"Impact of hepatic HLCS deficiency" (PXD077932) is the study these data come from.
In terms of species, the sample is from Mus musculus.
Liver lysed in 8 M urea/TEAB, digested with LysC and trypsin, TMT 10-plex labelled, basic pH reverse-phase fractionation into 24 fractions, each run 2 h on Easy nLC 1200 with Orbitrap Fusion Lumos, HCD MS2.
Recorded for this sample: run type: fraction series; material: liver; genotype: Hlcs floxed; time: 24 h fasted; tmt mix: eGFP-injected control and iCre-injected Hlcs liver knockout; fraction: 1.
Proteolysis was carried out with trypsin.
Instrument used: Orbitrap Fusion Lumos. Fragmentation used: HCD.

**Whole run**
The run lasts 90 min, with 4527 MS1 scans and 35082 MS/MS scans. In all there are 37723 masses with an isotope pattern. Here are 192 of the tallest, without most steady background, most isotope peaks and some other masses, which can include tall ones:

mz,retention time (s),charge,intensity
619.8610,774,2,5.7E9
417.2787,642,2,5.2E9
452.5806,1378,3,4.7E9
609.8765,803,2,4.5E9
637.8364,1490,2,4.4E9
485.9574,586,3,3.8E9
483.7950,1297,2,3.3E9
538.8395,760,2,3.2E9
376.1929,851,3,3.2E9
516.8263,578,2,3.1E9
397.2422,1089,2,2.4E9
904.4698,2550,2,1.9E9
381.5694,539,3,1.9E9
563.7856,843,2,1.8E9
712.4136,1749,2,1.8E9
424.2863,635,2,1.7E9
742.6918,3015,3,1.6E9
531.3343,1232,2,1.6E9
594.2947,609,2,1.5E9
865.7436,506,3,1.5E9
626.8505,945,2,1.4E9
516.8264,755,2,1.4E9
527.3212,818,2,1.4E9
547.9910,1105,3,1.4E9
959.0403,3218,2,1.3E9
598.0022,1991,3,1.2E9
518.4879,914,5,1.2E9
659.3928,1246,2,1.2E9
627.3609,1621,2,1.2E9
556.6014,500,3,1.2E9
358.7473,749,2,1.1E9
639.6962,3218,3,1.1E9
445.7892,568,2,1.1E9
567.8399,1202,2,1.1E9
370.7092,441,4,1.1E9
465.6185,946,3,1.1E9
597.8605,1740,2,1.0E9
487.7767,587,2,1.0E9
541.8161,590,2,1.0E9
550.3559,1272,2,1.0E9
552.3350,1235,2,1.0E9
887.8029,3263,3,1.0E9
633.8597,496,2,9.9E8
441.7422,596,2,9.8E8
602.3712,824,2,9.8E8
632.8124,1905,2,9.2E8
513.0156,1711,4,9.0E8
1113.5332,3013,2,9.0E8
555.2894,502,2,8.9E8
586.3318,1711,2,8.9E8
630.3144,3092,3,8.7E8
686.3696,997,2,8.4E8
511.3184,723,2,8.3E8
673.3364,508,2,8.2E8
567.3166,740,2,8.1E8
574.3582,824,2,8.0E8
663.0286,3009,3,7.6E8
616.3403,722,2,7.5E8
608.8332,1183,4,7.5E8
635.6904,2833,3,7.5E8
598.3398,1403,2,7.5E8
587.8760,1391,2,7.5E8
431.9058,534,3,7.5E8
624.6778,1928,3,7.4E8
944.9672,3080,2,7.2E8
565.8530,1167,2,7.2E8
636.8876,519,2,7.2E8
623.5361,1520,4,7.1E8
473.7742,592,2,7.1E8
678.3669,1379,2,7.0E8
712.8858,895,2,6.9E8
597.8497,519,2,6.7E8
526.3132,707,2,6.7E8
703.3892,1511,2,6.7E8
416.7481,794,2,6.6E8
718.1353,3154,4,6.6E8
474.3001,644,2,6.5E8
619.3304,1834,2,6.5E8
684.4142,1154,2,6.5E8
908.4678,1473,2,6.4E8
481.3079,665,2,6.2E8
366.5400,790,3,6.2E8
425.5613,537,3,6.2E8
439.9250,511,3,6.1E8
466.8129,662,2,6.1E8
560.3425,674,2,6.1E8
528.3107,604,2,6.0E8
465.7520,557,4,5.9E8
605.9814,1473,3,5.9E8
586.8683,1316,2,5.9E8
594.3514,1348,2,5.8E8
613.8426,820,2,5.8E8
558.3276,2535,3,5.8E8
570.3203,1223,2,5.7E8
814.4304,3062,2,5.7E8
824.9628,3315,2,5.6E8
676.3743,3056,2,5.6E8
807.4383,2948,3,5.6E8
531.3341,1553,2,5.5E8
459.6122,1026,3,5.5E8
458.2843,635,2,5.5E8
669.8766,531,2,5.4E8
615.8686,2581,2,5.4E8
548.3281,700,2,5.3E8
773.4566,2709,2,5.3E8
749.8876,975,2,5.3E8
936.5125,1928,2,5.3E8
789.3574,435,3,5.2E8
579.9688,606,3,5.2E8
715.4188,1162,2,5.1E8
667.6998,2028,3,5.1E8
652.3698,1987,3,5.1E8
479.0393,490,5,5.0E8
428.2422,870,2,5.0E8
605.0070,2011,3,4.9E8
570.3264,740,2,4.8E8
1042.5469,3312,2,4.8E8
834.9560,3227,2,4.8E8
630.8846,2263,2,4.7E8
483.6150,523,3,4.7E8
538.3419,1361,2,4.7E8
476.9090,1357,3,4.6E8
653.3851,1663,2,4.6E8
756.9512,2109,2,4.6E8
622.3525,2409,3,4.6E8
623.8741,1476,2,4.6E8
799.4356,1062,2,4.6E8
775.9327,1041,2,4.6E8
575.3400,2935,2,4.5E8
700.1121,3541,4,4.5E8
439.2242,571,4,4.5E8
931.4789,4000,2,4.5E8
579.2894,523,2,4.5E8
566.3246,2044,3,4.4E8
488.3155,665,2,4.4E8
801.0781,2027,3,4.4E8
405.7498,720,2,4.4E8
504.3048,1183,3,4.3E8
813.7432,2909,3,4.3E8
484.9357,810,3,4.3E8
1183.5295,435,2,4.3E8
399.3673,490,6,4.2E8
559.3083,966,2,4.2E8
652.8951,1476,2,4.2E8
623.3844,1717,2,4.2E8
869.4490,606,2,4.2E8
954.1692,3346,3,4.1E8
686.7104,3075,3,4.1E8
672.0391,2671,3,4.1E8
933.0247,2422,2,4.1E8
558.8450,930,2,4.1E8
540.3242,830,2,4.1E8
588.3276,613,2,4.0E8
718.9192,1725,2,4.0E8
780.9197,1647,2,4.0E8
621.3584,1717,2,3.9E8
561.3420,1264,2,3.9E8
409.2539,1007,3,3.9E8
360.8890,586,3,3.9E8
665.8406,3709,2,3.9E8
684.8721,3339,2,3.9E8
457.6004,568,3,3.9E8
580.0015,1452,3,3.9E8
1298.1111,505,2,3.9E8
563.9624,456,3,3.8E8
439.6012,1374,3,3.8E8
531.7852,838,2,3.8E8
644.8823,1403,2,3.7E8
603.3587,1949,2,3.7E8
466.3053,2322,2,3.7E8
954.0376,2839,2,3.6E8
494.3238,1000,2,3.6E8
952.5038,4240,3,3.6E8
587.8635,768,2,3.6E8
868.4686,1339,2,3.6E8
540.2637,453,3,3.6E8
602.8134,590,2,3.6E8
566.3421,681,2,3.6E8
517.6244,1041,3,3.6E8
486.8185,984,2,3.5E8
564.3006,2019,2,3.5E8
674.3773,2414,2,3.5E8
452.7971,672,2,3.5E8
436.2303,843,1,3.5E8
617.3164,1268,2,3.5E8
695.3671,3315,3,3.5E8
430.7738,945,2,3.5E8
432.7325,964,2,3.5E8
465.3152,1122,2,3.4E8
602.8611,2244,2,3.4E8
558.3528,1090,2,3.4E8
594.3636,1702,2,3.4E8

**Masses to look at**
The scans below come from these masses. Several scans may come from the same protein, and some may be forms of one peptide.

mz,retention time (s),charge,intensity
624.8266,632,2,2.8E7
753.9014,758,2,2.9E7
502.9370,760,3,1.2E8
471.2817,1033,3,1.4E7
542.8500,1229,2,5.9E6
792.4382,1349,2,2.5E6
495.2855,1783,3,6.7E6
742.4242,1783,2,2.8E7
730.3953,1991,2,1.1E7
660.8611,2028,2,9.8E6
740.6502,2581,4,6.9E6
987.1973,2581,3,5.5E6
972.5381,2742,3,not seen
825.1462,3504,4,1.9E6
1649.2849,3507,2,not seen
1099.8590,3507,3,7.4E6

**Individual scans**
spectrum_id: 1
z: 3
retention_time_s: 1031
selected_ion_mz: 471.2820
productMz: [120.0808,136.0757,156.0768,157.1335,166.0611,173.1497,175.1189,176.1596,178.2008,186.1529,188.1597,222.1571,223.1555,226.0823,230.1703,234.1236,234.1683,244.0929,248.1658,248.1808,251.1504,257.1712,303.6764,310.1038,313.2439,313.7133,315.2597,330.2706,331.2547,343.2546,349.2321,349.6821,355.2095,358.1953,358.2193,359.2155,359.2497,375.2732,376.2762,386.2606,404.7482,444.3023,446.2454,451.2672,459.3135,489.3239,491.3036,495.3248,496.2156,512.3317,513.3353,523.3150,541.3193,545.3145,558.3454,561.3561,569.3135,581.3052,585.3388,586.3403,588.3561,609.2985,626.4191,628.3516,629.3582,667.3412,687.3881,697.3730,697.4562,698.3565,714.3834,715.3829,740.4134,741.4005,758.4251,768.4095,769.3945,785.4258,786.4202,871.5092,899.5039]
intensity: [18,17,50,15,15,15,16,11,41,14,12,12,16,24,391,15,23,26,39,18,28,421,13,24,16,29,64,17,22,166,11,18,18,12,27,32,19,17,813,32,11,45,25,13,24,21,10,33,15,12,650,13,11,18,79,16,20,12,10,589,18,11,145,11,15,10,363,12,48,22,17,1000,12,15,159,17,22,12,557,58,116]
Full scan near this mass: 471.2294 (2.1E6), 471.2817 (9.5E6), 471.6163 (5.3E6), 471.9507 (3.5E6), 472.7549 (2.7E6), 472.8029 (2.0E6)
Leading candidate: (+229.16)-LENEALHK(+229.16), probability 99%
Source protein: Shootin-1 (Shtn1, Q8K2Q9)
Marked peaks: 223.1555 [int LH-CO]; 226.0823 [int EN-H2O]; 230.1703 [whole tag]; 244.0929 [int EN]; 251.1504 [int LH]; 257.1712 [y2++]; 313.7133 [y3++]; 315.2597 [a1+]; 343.2546 [b1+]; 349.2321 [y4++]; 359.2497 [y1-NH3+]; 376.2762 [y1+]; 404.7482 [y5-H2O++]; 444.3023 [a2+]; 495.3248 [y2-H2O+]; 513.3353 [y2+]; 558.3454 [a3+]; 569.3135 [b3-NH3+]; 586.3403 [b3+]; 626.4191 [y3+]; 687.3881 [a4+]; 697.3730 [b4-H2O+]; 697.4562 [y4+]; 698.3565 [b4-NH3+]; 715.3829 [b4+]; 758.4251 [a5+]; 768.4095 [b5-H2O+]; 769.3945 [b5-NH3+]; 786.4202 [b5+]; 871.5092 [a6+]; 899.5039 [b6+]

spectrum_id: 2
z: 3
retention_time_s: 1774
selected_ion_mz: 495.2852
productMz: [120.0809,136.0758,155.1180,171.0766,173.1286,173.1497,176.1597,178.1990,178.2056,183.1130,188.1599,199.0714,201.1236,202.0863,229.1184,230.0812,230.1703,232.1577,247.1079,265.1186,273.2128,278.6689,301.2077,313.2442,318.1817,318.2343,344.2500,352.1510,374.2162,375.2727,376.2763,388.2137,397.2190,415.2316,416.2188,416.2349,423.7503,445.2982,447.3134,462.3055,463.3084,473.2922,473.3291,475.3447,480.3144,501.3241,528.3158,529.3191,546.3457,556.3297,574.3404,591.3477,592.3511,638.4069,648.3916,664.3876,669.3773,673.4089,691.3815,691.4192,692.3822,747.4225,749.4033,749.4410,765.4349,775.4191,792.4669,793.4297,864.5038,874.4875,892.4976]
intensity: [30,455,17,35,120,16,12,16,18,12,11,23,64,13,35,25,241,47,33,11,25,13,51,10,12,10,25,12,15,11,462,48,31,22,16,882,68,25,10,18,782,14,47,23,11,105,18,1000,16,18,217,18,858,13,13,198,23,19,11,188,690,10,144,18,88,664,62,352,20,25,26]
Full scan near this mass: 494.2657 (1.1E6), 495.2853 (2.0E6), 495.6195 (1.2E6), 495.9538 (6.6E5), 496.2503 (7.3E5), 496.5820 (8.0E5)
Leading candidate: (+229.16)-ADLYTVESK(+229.16), probability 99%
Source protein: Omega-amidase NIT2 (Nit2, Q9JHW2)
Marked peaks: 136.0758 [immonium Y]; 173.1286 [int TV-CO]; 183.1130 [int TV-H2O]; 201.1236 [int TV]; 229.1184 [int DL]; 230.1703 [whole tag]; 232.1577 [y2++]; 247.1079 [int YT-H2O]; 265.1186 [int YT]; 273.2128 [a1+]; 301.2077 [b1+]; 376.2763 [y1+]; 416.2349 [b2+]; 445.2982 [y2-H2O+]; 463.3084 [y2+]; 501.3241 [a3+]; 529.3191 [b3+]; 574.3404 [y3-H2O+]; 592.3511 [y3+]; 664.3876 [a4+]; 673.4089 [y4-H2O+]; 691.4192 [y4+]; 692.3822 [b4+]; 765.4349 [a5+]; 775.4191 [b5-H2O+]; 792.4669 [y5+]; 793.4297 [b5+]; 864.5038 [a6+]; 874.4875 [b6-H2O+]; 892.4976 [b6+]

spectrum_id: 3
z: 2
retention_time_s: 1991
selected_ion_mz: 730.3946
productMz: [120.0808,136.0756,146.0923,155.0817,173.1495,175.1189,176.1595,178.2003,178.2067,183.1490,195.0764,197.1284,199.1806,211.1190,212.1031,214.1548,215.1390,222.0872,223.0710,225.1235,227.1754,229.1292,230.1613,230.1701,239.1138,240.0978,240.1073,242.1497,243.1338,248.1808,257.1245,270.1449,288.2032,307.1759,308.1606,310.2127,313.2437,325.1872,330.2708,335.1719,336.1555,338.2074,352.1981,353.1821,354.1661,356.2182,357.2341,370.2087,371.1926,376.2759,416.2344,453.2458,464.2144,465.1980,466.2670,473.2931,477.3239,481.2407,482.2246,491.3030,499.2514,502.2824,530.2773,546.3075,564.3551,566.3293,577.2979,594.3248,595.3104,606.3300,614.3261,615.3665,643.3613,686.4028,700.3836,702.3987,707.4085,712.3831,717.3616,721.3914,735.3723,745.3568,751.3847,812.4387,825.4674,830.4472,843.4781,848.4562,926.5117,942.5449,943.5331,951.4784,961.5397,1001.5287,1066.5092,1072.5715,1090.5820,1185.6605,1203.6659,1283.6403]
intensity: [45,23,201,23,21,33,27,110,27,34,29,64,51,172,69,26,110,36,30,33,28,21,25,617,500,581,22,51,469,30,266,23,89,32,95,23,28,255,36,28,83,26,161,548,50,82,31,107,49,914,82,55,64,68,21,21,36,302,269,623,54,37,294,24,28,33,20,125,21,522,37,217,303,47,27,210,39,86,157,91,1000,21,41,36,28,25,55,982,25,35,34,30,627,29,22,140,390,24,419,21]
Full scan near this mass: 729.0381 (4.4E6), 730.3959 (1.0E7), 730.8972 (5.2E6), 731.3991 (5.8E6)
Leading candidate: QQLELLEDDK(+229.16), probability 99%
Source protein: Shootin-1 (Shtn1, Q8K2Q9)
Marked peaks: 199.1806 [int LL-CO]; 214.1548 [int QL-CO]; 215.1390 [int LE-CO]; 225.1235 [int LE-H2O]; 227.1754 [int LL]; 229.1292 [a2+]; 230.1701 [whole tag]; 239.1138 [b2-H2O+]; 240.0978 [b2-NH3+]; 242.1497 [int QL]; 243.1338 [int LE]; 257.1245 [b2+]; 338.2074 [int LEL-H2O]; 352.1981 [b3-H2O+]; 353.1821 [b3-NH3+]; 356.2182 [int LEL]; 370.2087 [b3+]; 371.1926 [int QLE]; 376.2759 [y1+]; 473.2931 [y2-H2O+]; 481.2407 [b4-H2O+]; 482.2246 [b4-NH3+]; 491.3030 [y2+]; 499.2514 [b4+]; 594.3248 [b5-H2O+]; 595.3104 [b5-NH3+]; 606.3300 [y3+]; 707.4085 [b6-H2O+]; 717.3616 [y4-H2O+]; 721.3914 [p-H2O++]; 735.3723 [y4+]; 830.4472 [y5-H2O+]; 848.4562 [y5+]; 943.5331 [y6-H2O+]; 951.4784 [b8-H2O+]; 961.5397 [y6+]; 1066.5092 [b9-H2O+]; 1072.5715 [y7-H2O+]; 1090.5820 [y7+]; 1185.6605 [y8-H2O+]; 1203.6659 [y8+]

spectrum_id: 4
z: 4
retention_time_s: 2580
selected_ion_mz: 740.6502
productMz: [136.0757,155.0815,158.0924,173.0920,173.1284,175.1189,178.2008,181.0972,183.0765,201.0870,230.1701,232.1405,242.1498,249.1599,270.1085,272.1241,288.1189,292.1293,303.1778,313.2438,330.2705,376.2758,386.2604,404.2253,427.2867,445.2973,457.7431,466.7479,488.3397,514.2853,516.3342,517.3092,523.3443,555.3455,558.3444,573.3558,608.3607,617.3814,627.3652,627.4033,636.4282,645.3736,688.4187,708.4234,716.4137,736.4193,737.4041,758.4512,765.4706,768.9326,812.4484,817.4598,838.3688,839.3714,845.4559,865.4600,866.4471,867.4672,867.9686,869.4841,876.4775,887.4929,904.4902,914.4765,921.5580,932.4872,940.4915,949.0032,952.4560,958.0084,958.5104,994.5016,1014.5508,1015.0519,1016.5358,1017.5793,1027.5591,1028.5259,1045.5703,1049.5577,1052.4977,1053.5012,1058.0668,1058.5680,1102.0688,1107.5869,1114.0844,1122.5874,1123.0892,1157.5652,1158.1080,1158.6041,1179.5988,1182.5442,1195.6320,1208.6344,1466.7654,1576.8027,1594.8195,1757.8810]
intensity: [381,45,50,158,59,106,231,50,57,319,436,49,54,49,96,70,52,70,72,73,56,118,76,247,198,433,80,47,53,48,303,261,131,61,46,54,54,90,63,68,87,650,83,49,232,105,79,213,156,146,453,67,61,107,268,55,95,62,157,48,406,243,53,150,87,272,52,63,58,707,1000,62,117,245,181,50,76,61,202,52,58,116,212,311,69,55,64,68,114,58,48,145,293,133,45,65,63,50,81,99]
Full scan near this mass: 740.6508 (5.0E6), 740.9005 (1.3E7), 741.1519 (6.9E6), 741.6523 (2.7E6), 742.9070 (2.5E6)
Leading candidate: SK(+229.16)AEAESLYQSK(+229.16)YEELQITAGR, probability 99%
Source protein: Keratin, type II cytoskeletal 1 (KRT1, P04264, Homo sapiens) (or a close relative), a common contaminant
Marked peaks: 136.0757 [immonium Y]; 155.0815 [int TA-H2O]; 158.0924 [y1-NH3+]; 173.0920 [int TA]; 175.1189 [y1+]; 183.0765 [int AE-H2O]; 201.0870 [int AE]; 230.1701 [whole tag]; 232.1405 [y2+]; 242.1498 [int LQ]; 270.1085 [int AES-H2O]; 272.1241 [int AEA]; 288.1189 [int AES]; 292.1293 [int YQ]; 303.1778 [y3+]; 404.2253 [y4+]; 427.2867 [b2-H2O+]; 445.2973 [b2+]; 457.7431 [b7-H2O++]; 466.7479 [b7++]; 488.3397 [a3+]; 514.2853 [b8-H2O++]; 516.3342 [b3+]; 517.3092 [y5+]; 555.3455 [int QSK(+229.16)-H2O]; 558.3444 [int K(+229.16)AE]; 573.3558 [int QSK(+229.16)]; 608.3607 [int SK(+229.16)Y]; 617.3814 [a4+]; 627.3652 [b4-H2O+]; 645.3736 [b4+]; 688.4187 [a5+]; 716.4137 [b5+]; 736.4193 [int YQSK(+229.16)]; 737.4041 [int SK(+229.16)YE]; 758.4512 [y7+]; 768.9326 [y11++]; 812.4484 [y12++]; 817.4598 [a6+]; 845.4559 [b6+]; 867.4672 [y13-H2O++]; 867.9686 [y13-NH3++]; 869.4841 [y8-H2O+]; 876.4775 [y13++]; 887.4929 [y8+]; 904.4902 [a7+]; 914.4765 [b7-H2O+]; 932.4872 [b7+]; 949.0032 [y14-H2O++]; 958.0084 [y14++]; 958.5104 [y14++ iso1]; 1014.5508 [y15++]; 1015.0519 [y15++ iso1]; 1016.5358 [y9+]; 1017.5793 [a8+]; 1027.5591 [b8-H2O+]; 1045.5703 [b8+]; 1049.5577 [y16-NH3++]; 1058.0668 [y16++]; 1058.5680 [y16++ iso1]; 1114.0844 [y17-NH3++]; 1122.5874 [y17++]; 1123.0892 [y17++ iso1]; 1158.1080 [b16++]; 1179.5988 [y10+]; 1208.6344 [b9+]

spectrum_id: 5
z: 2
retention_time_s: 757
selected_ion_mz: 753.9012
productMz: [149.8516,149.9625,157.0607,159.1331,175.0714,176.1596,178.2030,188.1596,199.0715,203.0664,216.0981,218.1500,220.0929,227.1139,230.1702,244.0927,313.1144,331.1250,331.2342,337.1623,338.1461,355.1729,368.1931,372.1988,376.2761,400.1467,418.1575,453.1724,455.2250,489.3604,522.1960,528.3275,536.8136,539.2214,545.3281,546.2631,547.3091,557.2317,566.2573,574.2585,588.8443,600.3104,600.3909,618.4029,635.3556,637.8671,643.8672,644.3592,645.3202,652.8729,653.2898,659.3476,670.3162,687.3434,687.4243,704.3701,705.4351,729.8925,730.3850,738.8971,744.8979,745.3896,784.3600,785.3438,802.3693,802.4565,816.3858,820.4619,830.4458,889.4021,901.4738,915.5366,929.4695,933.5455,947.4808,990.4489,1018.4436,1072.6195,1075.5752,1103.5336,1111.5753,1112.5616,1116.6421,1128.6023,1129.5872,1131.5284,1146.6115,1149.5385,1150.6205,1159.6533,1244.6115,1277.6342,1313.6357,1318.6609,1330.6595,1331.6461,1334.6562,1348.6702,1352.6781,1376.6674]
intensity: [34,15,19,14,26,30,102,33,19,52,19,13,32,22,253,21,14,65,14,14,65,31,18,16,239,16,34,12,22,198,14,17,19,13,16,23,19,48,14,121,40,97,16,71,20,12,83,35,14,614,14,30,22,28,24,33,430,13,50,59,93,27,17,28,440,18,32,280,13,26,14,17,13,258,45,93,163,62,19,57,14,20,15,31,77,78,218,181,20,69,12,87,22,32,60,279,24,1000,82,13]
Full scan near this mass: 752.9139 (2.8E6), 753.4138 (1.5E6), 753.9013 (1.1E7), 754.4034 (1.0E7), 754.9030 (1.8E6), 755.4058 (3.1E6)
Leading candidate: SDQSRLDSELK(+229.16), probability 99%
Source protein: Keratin, type II cytoskeletal 1 (KRT1, P04264, Homo sapiens) (or a close relative), a common contaminant
Marked peaks: 175.0714 [a2+]; 203.0664 [b2+]; 216.0981 [int QS]; 230.1702 [whole tag]; 244.0927 [int DQ]; 313.1144 [b3-H2O+]; 331.1250 [b3+]; 372.1988 [int QSR]; 376.2761 [y1+]; 400.1467 [b4-H2O+]; 418.1575 [b4+]; 489.3604 [y2+]; 536.8136 [y7-NH3++]; 545.3281 [y7++]; 546.2631 [a5+]; 557.2317 [b5-NH3+]; 574.2585 [b5+]; 588.8443 [y8++]; 600.3909 [y3-H2O+]; 618.4029 [y3+]; 643.8672 [y9-H2O++]; 644.3592 [y9-NH3++]; 652.8729 [y9++]; 659.3476 [a6+]; 670.3162 [b6-NH3+]; 687.3434 [b6+]; 687.4243 [y4-H2O+]; 705.4351 [y4+]; 744.8979 [p-H2O++]; 745.3896 [p-NH3++]; 784.3600 [b7-H2O+]; 785.3438 [b7-NH3+]; 802.3693 [b7+]; 802.4565 [y5-H2O+]; 820.4619 [y5+]; 889.4021 [b8+]; 915.5366 [y6-H2O+]; 933.5455 [y6+]; 990.4489 [a9+]; 1018.4436 [b9+]; 1072.6195 [y7-NH3+]; 1103.5336 [a10+]; 1131.5284 [b10+]; 1159.6533 [y8-NH3+]

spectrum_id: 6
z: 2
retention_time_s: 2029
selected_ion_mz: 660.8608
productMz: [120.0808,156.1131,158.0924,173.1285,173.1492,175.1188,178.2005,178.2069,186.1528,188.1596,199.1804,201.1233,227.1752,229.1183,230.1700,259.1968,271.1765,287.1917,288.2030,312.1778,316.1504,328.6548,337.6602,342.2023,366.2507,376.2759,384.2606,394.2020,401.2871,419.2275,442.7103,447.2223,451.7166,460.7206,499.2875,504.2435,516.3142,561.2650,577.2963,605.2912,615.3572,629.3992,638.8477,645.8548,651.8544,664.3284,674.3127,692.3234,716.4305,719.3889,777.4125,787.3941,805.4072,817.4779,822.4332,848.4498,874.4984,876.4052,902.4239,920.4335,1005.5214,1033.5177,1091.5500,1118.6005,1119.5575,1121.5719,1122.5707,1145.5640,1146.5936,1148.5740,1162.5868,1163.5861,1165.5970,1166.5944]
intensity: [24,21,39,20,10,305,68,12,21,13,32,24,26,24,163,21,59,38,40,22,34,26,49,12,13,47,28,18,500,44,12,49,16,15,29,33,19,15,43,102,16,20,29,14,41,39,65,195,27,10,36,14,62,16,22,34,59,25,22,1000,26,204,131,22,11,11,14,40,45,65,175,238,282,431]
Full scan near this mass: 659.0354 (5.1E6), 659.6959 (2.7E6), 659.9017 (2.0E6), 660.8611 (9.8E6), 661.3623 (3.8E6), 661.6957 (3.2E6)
Leading candidate: (+229.16)-GC(+57.02)GTSLDLLR, probability 99%
Source protein: Large ribosomal subunit protein uL15m (Mrpl15, Q9CPR5)
Marked peaks: 158.0924 [y1-NH3+]; 173.1285 [int SL-CO]; 175.1188 [y1+]; 199.1804 [int LL-CO]; 201.1233 [int SL]; 227.1752 [int LL]; 229.1183 [int LD]; 230.1700 [whole tag]; 259.1968 [a1+]; 271.1765 [y2-NH3+]; 287.1917 [b1+]; 288.2030 [y2+]; 316.1504 [int SLD]; 342.2023 [int LDL]; 384.2606 [y3-NH3+]; 401.2871 [y3+]; 419.2275 [a2+]; 447.2223 [b2+]; 499.2875 [y4-NH3+]; 504.2435 [b3+]; 516.3142 [y4+]; 577.2963 [a4+]; 605.2912 [b4+]; 629.3992 [y5+]; 651.8544 [p-H2O++]; 664.3284 [a5+]; 674.3127 [b5-H2O+]; 692.3234 [b5+]; 716.4305 [y6+]; 777.4125 [a6+]; 787.3941 [b6-H2O+]; 805.4072 [b6+]; 817.4779 [y7+]; 874.4984 [y8+]; 902.4239 [b7-H2O+]; 920.4335 [b7+]; 1005.5214 [a8+]; 1033.5177 [b8+]; 1118.6005 [a9+]; 1146.5936 [b9+]

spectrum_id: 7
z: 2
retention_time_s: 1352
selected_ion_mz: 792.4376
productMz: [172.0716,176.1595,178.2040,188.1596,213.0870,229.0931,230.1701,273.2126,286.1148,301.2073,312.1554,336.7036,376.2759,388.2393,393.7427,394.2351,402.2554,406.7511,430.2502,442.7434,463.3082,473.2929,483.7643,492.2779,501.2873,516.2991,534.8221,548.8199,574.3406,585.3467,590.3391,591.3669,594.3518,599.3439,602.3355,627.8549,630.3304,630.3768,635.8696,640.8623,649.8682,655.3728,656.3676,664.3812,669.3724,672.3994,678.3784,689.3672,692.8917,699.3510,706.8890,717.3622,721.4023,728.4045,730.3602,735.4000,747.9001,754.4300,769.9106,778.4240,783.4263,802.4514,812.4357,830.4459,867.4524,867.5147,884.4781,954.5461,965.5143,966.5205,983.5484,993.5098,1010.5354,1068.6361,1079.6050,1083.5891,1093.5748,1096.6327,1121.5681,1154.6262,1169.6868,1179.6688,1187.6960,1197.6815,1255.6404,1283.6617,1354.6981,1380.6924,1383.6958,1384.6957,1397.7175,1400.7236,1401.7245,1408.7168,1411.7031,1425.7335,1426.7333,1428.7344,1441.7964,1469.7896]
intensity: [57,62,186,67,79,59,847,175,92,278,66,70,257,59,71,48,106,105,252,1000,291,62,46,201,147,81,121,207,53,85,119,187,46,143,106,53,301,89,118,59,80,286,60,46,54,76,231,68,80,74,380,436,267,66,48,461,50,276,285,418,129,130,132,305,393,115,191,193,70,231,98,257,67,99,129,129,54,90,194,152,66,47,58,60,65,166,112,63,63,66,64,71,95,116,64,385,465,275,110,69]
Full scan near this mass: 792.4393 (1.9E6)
Leading candidate: (+229.16)-AEAESLYQSK(+229.16), probability 99%
Source protein: Keratin, type II cytoskeletal 1 (KRT1, P04264, Homo sapiens) (or a close relative), a common contaminant
Marked peaks: 230.1701 [whole tag]; 273.2126 [a1+]; 301.2073 [b1+]; 376.2759 [y1+]; 402.2554 [a2+]; 430.2502 [b2+]; 463.3082 [y2+]; 473.2929 [a3+]; 501.2873 [b3+]; 574.3406 [y3-NH3+]; 591.3669 [y3+]; 602.3355 [a4+]; 630.3304 [b4+]; 689.3672 [a5+]; 699.3510 [b5-H2O+]; 717.3622 [b5+]; 754.4300 [y4+]; 783.4263 [p-H2O++]; 802.4514 [a6+]; 812.4357 [b6-H2O+]; 830.4459 [b6+]; 867.5147 [y5+]; 954.5461 [y6+]; 965.5143 [a7+]; 993.5098 [b7+]; 1083.5891 [y7+]; 1093.5748 [a8+]; 1121.5681 [b8+]; 1154.6262 [y8+]; 1283.6617 [y9+]

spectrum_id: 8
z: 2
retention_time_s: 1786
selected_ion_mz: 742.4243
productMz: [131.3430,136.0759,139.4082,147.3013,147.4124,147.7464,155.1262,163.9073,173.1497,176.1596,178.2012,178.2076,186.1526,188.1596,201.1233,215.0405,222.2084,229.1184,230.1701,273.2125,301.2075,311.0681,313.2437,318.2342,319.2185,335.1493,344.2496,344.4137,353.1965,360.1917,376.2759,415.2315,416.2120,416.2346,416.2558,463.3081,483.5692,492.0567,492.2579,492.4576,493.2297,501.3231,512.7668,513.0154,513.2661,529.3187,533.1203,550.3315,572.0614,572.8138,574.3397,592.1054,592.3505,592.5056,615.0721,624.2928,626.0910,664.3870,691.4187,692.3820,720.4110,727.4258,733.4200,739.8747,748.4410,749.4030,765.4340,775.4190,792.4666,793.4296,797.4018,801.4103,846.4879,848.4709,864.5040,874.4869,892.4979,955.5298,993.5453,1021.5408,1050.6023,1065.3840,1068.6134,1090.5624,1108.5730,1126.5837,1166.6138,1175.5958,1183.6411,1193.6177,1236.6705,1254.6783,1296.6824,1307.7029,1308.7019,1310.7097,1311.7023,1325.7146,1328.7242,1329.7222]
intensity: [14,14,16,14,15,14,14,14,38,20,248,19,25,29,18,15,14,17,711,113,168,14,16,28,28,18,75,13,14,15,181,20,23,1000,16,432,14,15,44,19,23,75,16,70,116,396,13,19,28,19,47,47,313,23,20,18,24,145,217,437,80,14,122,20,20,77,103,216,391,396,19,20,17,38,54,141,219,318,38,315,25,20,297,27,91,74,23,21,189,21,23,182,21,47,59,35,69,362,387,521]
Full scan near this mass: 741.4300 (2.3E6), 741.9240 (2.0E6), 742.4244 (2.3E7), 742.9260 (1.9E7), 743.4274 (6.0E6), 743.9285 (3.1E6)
Same neutral mass as scan 2, at another charge and at about the same time. Recurring here: that scan's b4+, b5+, b6+, y1+, y2+, y3+, y4+ and y5+.
Leading candidate: (+229.16)-ADLYTVESK(+229.16), probability 99%
Source protein: Omega-amidase NIT2 (Nit2, Q9JHW2)
Marked peaks: 136.0759 [immonium Y]; 201.1233 [int TV]; 229.1184 [int DL]; 230.1701 [whole tag]; 273.2125 [a1+]; 301.2075 [b1+]; 376.2759 [y1+]; 416.2346 [b2+]; 463.3081 [y2+]; 493.2297 [int DLYT]; 501.3231 [a3+]; 529.3187 [b3+]; 574.3397 [y3-H2O+]; 592.3505 [y3+]; 664.3870 [a4+]; 691.4187 [y4+]; 692.3820 [b4+]; 733.4200 [p-H2O++]; 765.4340 [a5+]; 775.4190 [b5-H2O+]; 792.4666 [y5+]; 793.4296 [b5+]; 864.5040 [a6+]; 874.4869 [b6-H2O+]; 892.4979 [b6+]; 955.5298 [y6+]; 993.5453 [a7+]; 1021.5408 [b7+]; 1050.6023 [y7-H2O+]; 1068.6134 [y7+]; 1090.5624 [b8-H2O+]; 1108.5730 [b8+]; 1166.6138 [y8-NH3+]; 1183.6411 [y8+]

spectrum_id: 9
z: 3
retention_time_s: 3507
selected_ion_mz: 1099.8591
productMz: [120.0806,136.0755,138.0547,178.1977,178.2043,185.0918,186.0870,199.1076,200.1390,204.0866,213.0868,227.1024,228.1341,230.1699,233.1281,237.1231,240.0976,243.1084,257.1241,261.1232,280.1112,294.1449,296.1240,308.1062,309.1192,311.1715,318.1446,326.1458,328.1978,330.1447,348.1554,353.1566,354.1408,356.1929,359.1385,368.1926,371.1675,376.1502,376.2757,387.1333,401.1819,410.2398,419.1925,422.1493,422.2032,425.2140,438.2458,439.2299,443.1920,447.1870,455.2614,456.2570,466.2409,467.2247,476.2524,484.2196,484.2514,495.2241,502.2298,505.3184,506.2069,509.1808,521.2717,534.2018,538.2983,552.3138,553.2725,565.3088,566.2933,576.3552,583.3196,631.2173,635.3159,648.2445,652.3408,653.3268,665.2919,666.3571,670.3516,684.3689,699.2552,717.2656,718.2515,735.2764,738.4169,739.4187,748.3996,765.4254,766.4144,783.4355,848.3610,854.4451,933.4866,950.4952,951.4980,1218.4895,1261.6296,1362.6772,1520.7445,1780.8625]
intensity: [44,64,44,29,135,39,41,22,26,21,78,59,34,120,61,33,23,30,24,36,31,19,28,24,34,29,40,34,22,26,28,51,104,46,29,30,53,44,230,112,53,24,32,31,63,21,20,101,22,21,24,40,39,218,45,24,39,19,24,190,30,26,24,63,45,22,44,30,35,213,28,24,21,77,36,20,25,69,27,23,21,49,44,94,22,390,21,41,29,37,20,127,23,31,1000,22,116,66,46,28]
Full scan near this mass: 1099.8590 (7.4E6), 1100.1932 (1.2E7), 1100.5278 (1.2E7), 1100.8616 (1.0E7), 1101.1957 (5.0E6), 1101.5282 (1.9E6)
Leading candidate: QGANIVSLPEC(+57.02)FNSPYGTTYFPDYAEK(+229.16), probability 99%
Source protein: Omega-amidase NIT2 (Nit2, Q9JHW2)
Marked peaks: 120.0806 [immonium F]; 136.0755 [immonium Y]; 185.0918 [int SP]; 186.0870 [b2+]; 199.1076 [int PE-CO]; 200.1390 [int NI-CO]; 213.0868 [int PD]; 227.1024 [int PE]; 228.1341 [int NI]; 230.1699 [whole tag]; 233.1281 [int PY-CO]; 240.0976 [b3-NH3+]; 243.1084 [int GAN]; 257.1241 [b3+]; 261.1232 [int PY]; 280.1112 [int C(+57.02)F-CO]; 308.1062 [int C(+57.02)F]; 318.1446 [int PYG]; 330.1447 [int SPY-H2O]; 348.1554 [int SPY]; 353.1566 [b4-H2O+]; 354.1408 [b4-NH3+]; 356.1929 [int GANI]; 371.1675 [b4+]; 376.1502 [int PDY]; 376.2757 [y1+]; 387.1333 [int PEC(+57.02)]; 419.1925 [int PYGT]; 422.1493 [int C(+57.02)FN]; 447.1870 [int PDYA]; 456.2570 [a5+]; 466.2409 [b5-H2O+]; 467.2247 [b5-NH3+]; 476.2524 [y6++]; 484.2514 [b5+]; 505.3184 [y2+]; 509.1808 [int C(+57.02)FNS]; 534.2018 [int PEC(+57.02)F]; 565.3088 [b6-H2O+]; 566.2933 [b6-NH3+]; 576.3552 [y3+]; 583.3196 [b6+]; 648.2445 [int PEC(+57.02)FN]; 652.3408 [b7-H2O+]; 653.3268 [b7-NH3+]; 670.3516 [b7+]; 735.2764 [int PEC(+57.02)FNS]; 739.4187 [y4+]; 765.4254 [b8-H2O+]; 766.4144 [b8-NH3+]; 783.4355 [b8+]; 854.4451 [y5+]; 933.4866 [y6-H2O+]; 951.4980 [y6+]; 1261.6296 [y8+]; 1362.6772 [y9+]; 1520.7445 [y11+]; 1780.8625 [y13+]

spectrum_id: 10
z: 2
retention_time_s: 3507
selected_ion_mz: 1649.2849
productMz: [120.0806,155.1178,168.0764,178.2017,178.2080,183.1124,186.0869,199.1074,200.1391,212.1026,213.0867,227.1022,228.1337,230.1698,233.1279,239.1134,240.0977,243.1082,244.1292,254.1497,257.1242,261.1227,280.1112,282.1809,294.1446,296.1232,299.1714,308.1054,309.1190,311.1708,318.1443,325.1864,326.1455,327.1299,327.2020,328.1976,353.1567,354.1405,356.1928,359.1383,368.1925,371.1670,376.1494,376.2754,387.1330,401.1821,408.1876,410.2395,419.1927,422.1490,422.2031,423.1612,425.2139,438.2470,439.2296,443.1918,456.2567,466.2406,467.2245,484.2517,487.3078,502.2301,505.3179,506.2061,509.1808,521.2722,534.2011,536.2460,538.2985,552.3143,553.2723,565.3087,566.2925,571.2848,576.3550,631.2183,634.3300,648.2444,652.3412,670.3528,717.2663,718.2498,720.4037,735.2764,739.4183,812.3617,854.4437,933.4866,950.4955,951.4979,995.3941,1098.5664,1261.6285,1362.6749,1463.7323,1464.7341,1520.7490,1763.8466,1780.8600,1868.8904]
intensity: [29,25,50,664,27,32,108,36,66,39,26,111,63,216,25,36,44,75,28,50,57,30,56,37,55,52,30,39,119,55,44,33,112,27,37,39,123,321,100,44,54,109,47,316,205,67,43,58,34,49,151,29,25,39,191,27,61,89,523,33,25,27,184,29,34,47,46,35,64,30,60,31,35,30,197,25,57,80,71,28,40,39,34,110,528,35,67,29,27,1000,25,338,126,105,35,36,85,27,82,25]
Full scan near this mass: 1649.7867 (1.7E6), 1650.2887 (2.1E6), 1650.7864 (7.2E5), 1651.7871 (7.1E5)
Same neutral mass as scan 9, in a different charge state and at about the same time. Shared peaks include scan 9's y3+, y4+, y5+, y6+, y8+, y9+, y11+ and y13+.
Leading candidate: QGANIVSLPEC(+57.02)FNSPYGTTYFPDYAEK(+229.16), probability 99%
Source protein: Omega-amidase NIT2 (Nit2, Q9JHW2)
Marked peaks: 120.0806 [immonium F]; 168.0764 [b2-H2O+]; 186.0869 [b2+]; 199.1074 [int PE-CO]; 200.1391 [int NI-CO]; 213.0867 [int PD]; 227.1022 [int PE]; 228.1337 [int NI]; 230.1698 [whole tag]; 233.1279 [int PY-CO]; 239.1134 [b3-H2O+]; 240.0977 [b3-NH3+]; 243.1082 [int GAN]; 257.1242 [b3+]; 261.1227 [int PY]; 280.1112 [int C(+57.02)F-CO]; 299.1714 [int ANI]; 308.1054 [int C(+57.02)F]; 318.1443 [int PYG]; 327.2020 [int NIV]; 353.1567 [b4-H2O+]; 354.1405 [b4-NH3+]; 356.1928 [int GANI]; 371.1670 [b4+]; 376.1494 [int PDY]; 376.2754 [y1+]; 387.1330 [int PEC(+57.02)]; 419.1927 [int PYGT]; 422.1490 [int C(+57.02)FN]; 456.2567 [a5+]; 466.2406 [b5-H2O+]; 467.2245 [b5-NH3+]; 484.2517 [b5+]; 487.3078 [y2-H2O+]; 505.3179 [y2+]; 509.1808 [int C(+57.02)FNS]; 534.2011 [int PEC(+57.02)F]; 565.3087 [b6-H2O+]; 566.2925 [b6-NH3+]; 576.3550 [y3+]; 648.2444 [int PEC(+57.02)FN]; 652.3412 [b7-H2O+]; 670.3528 [b7+]; 735.2764 [int PEC(+57.02)FNS]; 739.4183 [y4+]; 854.4437 [y5+]; 933.4866 [y6-H2O+]; 951.4979 [y6+]; 1098.5664 [y7+]; 1261.6285 [y8+]; 1362.6749 [y9+]; 1463.7323 [y10+]; 1464.7341 [y10+ iso1]; 1520.7490 [y11+]; 1763.8466 [y13-NH3+]; 1780.8600 [y13+]

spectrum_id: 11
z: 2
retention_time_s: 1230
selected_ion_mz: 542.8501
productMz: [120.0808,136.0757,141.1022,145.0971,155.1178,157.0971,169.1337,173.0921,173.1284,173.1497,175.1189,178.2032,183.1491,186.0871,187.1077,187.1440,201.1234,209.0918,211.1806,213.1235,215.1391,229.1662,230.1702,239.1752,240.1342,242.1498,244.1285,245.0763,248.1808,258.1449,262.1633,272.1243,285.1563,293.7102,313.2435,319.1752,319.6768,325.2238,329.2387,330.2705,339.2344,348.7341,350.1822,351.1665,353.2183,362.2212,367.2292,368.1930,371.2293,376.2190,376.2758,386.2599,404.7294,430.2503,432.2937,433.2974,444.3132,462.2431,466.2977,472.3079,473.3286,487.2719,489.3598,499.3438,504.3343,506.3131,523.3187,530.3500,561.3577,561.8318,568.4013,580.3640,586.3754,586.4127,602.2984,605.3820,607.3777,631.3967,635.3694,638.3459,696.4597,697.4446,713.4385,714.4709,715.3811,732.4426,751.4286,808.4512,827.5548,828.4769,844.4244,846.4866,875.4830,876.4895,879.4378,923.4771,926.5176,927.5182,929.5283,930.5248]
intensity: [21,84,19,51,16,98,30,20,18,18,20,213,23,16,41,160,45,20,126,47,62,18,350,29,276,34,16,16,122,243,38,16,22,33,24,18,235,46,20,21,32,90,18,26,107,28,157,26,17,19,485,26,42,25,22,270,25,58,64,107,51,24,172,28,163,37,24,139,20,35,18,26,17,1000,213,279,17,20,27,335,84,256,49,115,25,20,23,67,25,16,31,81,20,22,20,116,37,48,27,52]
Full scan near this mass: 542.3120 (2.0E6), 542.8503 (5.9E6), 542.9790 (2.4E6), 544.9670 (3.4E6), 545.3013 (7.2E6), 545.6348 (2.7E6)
Leading candidate: GVTIQPLK(+229.16), probability 99%
Source protein: Large ribosomal subunit protein uL15m (Mrpl15, Q9CPR5)
Marked peaks: 157.0971 [b2+]; 230.1702 [whole tag]; 240.1342 [b3-H2O+]; 258.1449 [b3+]; 353.2183 [b4-H2O+]; 371.2293 [b4+]; 376.2758 [y1+]; 489.3598 [y2+]; 568.4013 [y3-H2O+]; 586.4127 [y3+]; 696.4597 [y4-H2O+]; 697.4446 [y4-NH3+]; 714.4709 [y4+]; 827.5548 [y5+]

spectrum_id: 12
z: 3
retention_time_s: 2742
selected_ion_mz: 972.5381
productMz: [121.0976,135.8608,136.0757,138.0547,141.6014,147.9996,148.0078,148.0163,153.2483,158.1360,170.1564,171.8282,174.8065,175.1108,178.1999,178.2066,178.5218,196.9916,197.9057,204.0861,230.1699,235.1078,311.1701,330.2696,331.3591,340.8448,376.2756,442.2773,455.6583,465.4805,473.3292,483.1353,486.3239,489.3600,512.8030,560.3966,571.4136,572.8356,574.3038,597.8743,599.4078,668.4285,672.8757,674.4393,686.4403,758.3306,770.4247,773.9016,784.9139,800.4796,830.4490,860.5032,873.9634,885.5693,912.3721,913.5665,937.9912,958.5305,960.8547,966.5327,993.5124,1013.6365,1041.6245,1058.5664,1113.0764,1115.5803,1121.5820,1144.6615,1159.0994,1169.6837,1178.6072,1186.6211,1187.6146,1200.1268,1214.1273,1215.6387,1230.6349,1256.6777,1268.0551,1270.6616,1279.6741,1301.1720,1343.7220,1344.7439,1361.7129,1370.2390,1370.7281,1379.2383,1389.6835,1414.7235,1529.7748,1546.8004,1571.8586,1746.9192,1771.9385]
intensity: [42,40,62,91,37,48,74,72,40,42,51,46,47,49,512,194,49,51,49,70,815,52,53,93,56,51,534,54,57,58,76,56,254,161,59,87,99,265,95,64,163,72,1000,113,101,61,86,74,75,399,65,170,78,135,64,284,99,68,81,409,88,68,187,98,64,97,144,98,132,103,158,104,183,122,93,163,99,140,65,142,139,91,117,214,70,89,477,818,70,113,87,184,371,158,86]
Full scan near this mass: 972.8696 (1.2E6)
Leading candidate: K(+229.16)QISNLQQSISDAEQRGENALK(+229.16), probability 99%
Source protein: Keratin, type II cytoskeletal 1 (KRT1, P04264, Homo sapiens) (or a close relative), a common contaminant
Marked peaks: 230.1699 [whole tag]; 330.2696 [a1+]; 376.2756 [y1+]; 486.3239 [b2+]; 489.3600 [y2+]; 512.8030 [b7-NH3++]; 560.3966 [y3+]; 571.4136 [a3+]; 572.8356 [y8++]; 599.4078 [b3+]; 668.4285 [b4-H2O+]; 672.8757 [y10++]; 674.4393 [y4+]; 686.4403 [b4+]; 773.9016 [y12++]; 800.4796 [b5+]; 830.4490 [y13++]; 860.5032 [y6+]; 873.9634 [y14++]; 885.5693 [a6+]; 913.5665 [b6+]; 937.9912 [y15++]; 966.5327 [p-H2O+++]; 993.5124 [y16-NH3++]; 1013.6365 [a7+]; 1041.6245 [b7+]; 1058.5664 [y17++]; 1113.0764 [b18-NH3++]; 1115.5803 [y18++]; 1121.5820 [b18++]; 1144.6615 [y8+]; 1159.0994 [y19++]; 1169.6837 [b8+]; 1178.6072 [b19++]; 1214.1273 [b20++]; 1215.6387 [y20++]; 1256.6777 [y9-NH3+]; 1270.6616 [b21++]; 1279.6741 [y21++]; 1344.7439 [y10+]; 1529.7748 [y12-NH3+]; 1546.8004 [y12+]; 1571.8586 [b12+]; 1746.9192 [y14+]; 1771.9385 [b14+]

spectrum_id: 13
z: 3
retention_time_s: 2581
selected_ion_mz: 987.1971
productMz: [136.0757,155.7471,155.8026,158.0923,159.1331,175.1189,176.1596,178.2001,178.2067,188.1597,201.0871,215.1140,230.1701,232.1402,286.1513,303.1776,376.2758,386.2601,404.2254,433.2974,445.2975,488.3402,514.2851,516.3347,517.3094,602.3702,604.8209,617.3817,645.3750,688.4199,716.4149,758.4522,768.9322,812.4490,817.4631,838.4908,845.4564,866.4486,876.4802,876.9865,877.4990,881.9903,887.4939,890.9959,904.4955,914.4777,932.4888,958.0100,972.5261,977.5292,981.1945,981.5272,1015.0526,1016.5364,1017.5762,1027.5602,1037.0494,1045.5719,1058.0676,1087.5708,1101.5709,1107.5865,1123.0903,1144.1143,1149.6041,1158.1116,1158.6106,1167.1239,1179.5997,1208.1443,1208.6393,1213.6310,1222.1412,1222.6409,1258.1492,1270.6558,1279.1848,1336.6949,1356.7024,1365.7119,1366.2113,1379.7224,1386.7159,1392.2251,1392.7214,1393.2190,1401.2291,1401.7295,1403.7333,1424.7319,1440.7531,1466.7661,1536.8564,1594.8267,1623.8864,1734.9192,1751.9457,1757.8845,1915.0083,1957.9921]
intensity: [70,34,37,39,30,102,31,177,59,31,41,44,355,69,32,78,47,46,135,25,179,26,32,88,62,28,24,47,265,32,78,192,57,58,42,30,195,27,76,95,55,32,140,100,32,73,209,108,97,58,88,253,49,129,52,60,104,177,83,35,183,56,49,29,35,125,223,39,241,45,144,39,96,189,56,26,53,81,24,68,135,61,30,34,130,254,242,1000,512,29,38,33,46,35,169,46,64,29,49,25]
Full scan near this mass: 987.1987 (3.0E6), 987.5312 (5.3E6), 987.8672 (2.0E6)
The same neutral mass as scan 4, in a different charge state and at about the same time. Recurring here: scan 4's y8+, y9+, y10+, y11++, y12++, y13++, y14++ and y16++.
Leading candidate: SK(+229.16)AEAESLYQSK(+229.16)YEELQITAGR, probability 99%
Source protein: Keratin, type II cytoskeletal 1 (KRT1, P04264, Homo sapiens) (or a close relative), a common contaminant
Marked peaks: 136.0757 [immonium Y]; 158.0923 [y1-NH3+]; 175.1189 [y1+]; 201.0871 [int AE]; 215.1140 [y2-NH3+]; 230.1701 [whole tag]; 232.1402 [y2+]; 286.1513 [y3-NH3+]; 303.1776 [y3+]; 404.2254 [y4+]; 445.2975 [b2+]; 488.3402 [a3+]; 514.2851 [b8-H2O++]; 516.3347 [b3+]; 517.3094 [y5+]; 604.8209 [b9++]; 617.3817 [a4+]; 645.3750 [b4+]; 688.4199 [a5+]; 716.4149 [b5+]; 758.4522 [y7+]; 768.9322 [y11++]; 812.4490 [y12++]; 817.4631 [a6+]; 845.4564 [b6+]; 876.4802 [y13++]; 876.9865 [y13++ iso1]; 881.9903 [b12-H2O++]; 887.4939 [y8+]; 890.9959 [b12++]; 904.4955 [a7+]; 914.4777 [b7-H2O+]; 932.4888 [b7+]; 958.0100 [y14++]; 972.5261 [b13++]; 981.1945 [p-H2O+++]; 981.5272 [p-NH3+++]; 1016.5364 [y9+]; 1017.5762 [a8+]; 1027.5602 [b8-H2O+]; 1037.0494 [b14++]; 1045.5719 [b8+]; 1058.0676 [y16++]; 1101.5709 [b15++]; 1149.6041 [b16-NH3++]; 1158.1116 [b16++]; 1158.6106 [b16++ iso1]; 1179.5997 [y10+]; 1208.6393 [b9+]; 1213.6310 [b17-NH3++]; 1222.1412 [b17++]; 1222.6409 [b17++ iso1]; 1258.1492 [y20++]; 1336.6949 [b10+]; 1536.8564 [y11+]; 1623.8864 [y12+]; 1734.9192 [y13-NH3+]; 1751.9457 [y13+]; 1915.0083 [y14+]

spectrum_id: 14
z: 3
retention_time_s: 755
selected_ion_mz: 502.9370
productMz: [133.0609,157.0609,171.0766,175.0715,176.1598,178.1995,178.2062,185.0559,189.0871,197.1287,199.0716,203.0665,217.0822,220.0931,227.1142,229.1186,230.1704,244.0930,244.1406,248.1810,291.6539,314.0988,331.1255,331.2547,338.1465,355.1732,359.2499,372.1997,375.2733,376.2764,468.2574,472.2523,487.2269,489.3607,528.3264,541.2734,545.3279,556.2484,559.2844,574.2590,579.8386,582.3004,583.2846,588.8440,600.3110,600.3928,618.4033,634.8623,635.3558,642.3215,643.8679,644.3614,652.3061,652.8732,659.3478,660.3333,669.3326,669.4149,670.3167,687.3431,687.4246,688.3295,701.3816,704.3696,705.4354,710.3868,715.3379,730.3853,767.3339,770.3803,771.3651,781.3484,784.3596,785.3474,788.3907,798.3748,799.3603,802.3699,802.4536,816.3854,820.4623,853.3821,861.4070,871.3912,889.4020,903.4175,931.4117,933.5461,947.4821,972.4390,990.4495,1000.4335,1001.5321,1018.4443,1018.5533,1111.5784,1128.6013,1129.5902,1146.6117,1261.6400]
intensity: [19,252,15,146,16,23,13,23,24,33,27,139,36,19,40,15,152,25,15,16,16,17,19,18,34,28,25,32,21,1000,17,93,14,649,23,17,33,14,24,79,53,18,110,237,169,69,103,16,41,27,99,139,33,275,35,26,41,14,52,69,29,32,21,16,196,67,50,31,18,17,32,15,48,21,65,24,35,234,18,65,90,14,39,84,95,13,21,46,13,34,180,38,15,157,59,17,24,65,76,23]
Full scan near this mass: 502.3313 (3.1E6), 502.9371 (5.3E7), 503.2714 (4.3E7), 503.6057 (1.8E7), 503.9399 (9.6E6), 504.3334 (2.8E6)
The same neutral mass as scan 5, at another charge and at about the same time. Recurring here: scan 5's y2+, y3+, y4+, y5+, y6+, y7++, y8++ and y9++.
Leading candidate: SDQSRLDSELK(+229.16), probability 99%
Source protein: Keratin, type II cytoskeletal 1 (KRT1, P04264, Homo sapiens) (or a close relative), a common contaminant
Marked peaks: 175.0715 [a2+]; 185.0559 [b2-H2O+]; 189.0871 [int SE-CO]; 199.0716 [int SE-H2O]; 203.0665 [b2+]; 217.0822 [int SE]; 229.1186 [int LD]; 230.1704 [whole tag]; 244.0930 [int DQ]; 244.1406 [int SR]; 314.0988 [b3-NH3+]; 331.1255 [b3+]; 359.2499 [y1-NH3+]; 372.1997 [int QSR]; 376.2764 [y1+]; 472.2523 [int SRLD]; 487.2269 [int DQSR]; 489.3607 [y2+]; 545.3279 [y7++]; 556.2484 [b5-H2O+]; 574.2590 [b5+]; 579.8386 [y8-H2O++]; 588.8440 [y8++]; 600.3928 [y3-H2O+]; 618.4033 [y3+]; 643.8679 [y9-H2O++]; 644.3614 [y9-NH3++]; 652.8732 [y9++]; 659.3478 [a6+]; 669.3326 [b6-H2O+]; 670.3167 [b6-NH3+]; 687.3431 [b6+]; 687.4246 [y4-H2O+]; 701.3816 [y10-H2O++]; 705.4354 [y4+]; 710.3868 [y10++]; 784.3596 [b7-H2O+]; 785.3474 [b7-NH3+]; 802.3699 [b7+]; 802.4536 [y5-H2O+]; 820.4623 [y5+]; 861.4070 [a8+]; 871.3912 [b8-H2O+]; 889.4020 [b8+]; 933.5461 [y6+]; 990.4495 [a9+]; 1000.4335 [b9-H2O+]; 1018.4443 [b9+]

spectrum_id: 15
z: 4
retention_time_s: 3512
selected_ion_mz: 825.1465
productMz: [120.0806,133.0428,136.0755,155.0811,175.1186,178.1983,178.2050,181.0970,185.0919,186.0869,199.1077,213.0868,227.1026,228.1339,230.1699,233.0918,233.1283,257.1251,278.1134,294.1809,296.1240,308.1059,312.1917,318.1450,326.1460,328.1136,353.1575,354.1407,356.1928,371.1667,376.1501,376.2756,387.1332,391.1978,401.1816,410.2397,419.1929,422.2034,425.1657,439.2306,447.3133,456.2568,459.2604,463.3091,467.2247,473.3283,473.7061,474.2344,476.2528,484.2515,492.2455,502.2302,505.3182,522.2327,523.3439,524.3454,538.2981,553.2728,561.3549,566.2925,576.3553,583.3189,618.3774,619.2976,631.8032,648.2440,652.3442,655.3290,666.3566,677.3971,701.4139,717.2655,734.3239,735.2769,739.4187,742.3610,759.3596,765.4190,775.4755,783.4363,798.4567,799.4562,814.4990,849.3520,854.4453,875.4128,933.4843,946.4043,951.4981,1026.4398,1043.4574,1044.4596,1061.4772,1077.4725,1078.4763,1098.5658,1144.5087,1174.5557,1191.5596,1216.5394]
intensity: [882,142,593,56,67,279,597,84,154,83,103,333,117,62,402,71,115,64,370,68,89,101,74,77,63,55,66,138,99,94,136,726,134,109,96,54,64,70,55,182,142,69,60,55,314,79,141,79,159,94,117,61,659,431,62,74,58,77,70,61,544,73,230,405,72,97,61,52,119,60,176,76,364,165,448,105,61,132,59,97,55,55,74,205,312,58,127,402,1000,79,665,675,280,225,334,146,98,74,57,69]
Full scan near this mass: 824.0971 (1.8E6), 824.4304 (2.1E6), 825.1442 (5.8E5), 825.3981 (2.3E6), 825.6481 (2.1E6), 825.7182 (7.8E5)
Same neutral mass as scan 9, in a different charge state and at about the same time. Shared peaks include scan 9's b8+, y1+, y2+, y3+, y4+, y5+, y6+ and y6++.
Leading candidate: QGANIVSLPEC(+57.02)FNSPYGTTYFPDYAEK(+229.16), probability 99%
Source protein: Omega-amidase NIT2 (Nit2, Q9JHW2)
Marked peaks: 120.0806 [immonium F]; 133.0428 [immonium C(cam)]; 136.0755 [immonium Y]; 186.0869 [b2+]; 230.1699 [whole tag]; 257.1251 [b3+]; 318.1450 [int PYG]; 353.1575 [b4-H2O+]; 354.1407 [b4-NH3+]; 356.1928 [int GANI]; 371.1667 [b4+]; 376.1501 [int PDY]; 376.2756 [y1+]; 387.1332 [int PEC(+57.02)]; 419.1929 [int PYGT]; 456.2568 [a5+]; 467.2247 [b5-NH3+]; 476.2528 [y6++]; 484.2515 [b5+]; 505.3182 [y2+]; 566.2925 [b6-NH3+]; 576.3553 [y3+]; 583.3189 [b6+]; 648.2440 [int PEC(+57.02)FN]; 652.3442 [b7-H2O+]; 735.2769 [int PEC(+57.02)FNS]; 739.4187 [y4+]; 765.4190 [b8-H2O+]; 783.4363 [b8+]; 854.4453 [y5+]; 933.4843 [y6-H2O+]; 951.4981 [y6+]; 1098.5658 [y7+]

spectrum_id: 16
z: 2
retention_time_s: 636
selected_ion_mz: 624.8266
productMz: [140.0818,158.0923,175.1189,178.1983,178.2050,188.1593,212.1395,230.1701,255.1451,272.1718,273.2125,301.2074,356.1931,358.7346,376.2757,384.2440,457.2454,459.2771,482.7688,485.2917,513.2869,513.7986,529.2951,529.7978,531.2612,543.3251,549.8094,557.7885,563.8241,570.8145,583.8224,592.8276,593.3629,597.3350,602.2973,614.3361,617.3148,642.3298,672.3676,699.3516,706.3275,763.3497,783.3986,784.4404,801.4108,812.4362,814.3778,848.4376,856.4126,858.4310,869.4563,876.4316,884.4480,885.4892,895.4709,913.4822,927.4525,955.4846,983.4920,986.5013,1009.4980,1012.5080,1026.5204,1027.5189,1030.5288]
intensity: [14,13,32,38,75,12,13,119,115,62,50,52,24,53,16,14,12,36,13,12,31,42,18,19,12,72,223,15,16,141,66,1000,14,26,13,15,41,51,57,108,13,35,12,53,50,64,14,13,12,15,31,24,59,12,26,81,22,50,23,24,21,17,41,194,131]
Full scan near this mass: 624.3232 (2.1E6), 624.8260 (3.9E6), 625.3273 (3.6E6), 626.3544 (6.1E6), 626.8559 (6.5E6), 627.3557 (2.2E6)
Leading candidate: (+229.16)-AM(+15.99)EEGLTPR, probability 99%
Source protein: Methionine--tRNA ligase, cytoplasmic (Mars1, Q68FL6)
Marked peaks: 158.0923 [y1-NH3+]; 175.1189 [y1+]; 230.1701 [whole tag]; 255.1451 [y2-NH3+]; 272.1718 [y2+]; 273.2125 [a1+]; 301.2074 [b1+]; 356.1931 [y3-NH3+]; 384.2440 [b2-CH4SO+]; 513.2869 [b3-CH4SO+]; 543.3251 [y5+]; 592.8276 [p-CH4SO++]; 642.3298 [b4-CH4SO+]; 672.3676 [y6+]; 699.3516 [b5-CH4SO+]; 706.3275 [b4+]; 763.3497 [b5+]; 783.3986 [y7-H2O+]; 801.4108 [y7+]; 812.4362 [b6-CH4SO+]; 848.4376 [a6+]; 858.4310 [b6-H2O+]; 876.4316 [b6+]; 884.4480 [y8-CH4SO+]; 913.4822 [b7-CH4SO+]

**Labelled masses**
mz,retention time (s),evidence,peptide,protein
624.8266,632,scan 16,(+229.16)-AM(+15.99)EEGLTPR,Mars1
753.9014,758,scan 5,SDQSRLDSELK(+229.16),"KRT1 of Homo sapiens (or a close relative), a contaminant"
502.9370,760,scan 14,SDQSRLDSELK(+229.16),"KRT1 of Homo sapiens (or a close relative), a contaminant"
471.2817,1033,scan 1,(+229.16)-LENEALHK(+229.16),Shtn1
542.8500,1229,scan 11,GVTIQPLK(+229.16),Mrpl15
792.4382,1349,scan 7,(+229.16)-AEAESLYQSK(+229.16),"KRT1 of Homo sapiens (or a close relative), a contaminant"
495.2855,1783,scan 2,(+229.16)-ADLYTVESK(+229.16),Nit2
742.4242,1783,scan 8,(+229.16)-ADLYTVESK(+229.16),Nit2
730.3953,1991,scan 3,QQLELLEDDK(+229.16),Shtn1
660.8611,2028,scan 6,(+229.16)-GC(+57.02)GTSLDLLR,Mrpl15
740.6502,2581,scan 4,SK(+229.16)AEAESLYQSK(+229.16)YEELQITAGR,"KRT1 of Homo sapiens (or a close relative), a contaminant"
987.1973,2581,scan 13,SK(+229.16)AEAESLYQSK(+229.16)YEELQITAGR,"KRT1 of Homo sapiens (or a close relative), a contaminant"
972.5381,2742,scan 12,K(+229.16)QISNLQQSISDAEQRGENALK(+229.16),"KRT1 of Homo sapiens (or a close relative), a contaminant"
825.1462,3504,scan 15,QGANIVSLPEC(+57.02)FNSPYGTTYFPDYAEK(+229.16),Nit2
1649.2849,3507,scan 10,QGANIVSLPEC(+57.02)FNSPYGTTYFPDYAEK(+229.16),Nit2
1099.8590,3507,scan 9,QGANIVSLPEC(+57.02)FNSPYGTTYFPDYAEK(+229.16),Nit2

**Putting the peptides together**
- Scans 1 and 3: 2 peptides of Shootin-1 (Shtn1, Q8K2Q9). These scans cover residues 294-301 and 308-317 of its 631 residues.
- Scans 2, 8, 9, 10 and 15: 2 peptides of Omega-amidase NIT2 (Nit2, Q9JHW2). These scans cover residues 34-60 and 266-274 of its 276 residues.
- Scans 4, 5, 7, 12, 13 and 14: 4 peptides of Keratin, type II cytoskeletal 1 (KRT1, P04264, Homo sapiens), a common contaminant. These scans cover residues 247-257, 365-386 and 417-438 of its 644 residues.
- Scans 6 and 11: 2 peptides of Large ribosomal subunit protein uL15m (Mrpl15, Q9CPR5). These scans cover residues 7-16 and 125-132 of its 295 residues.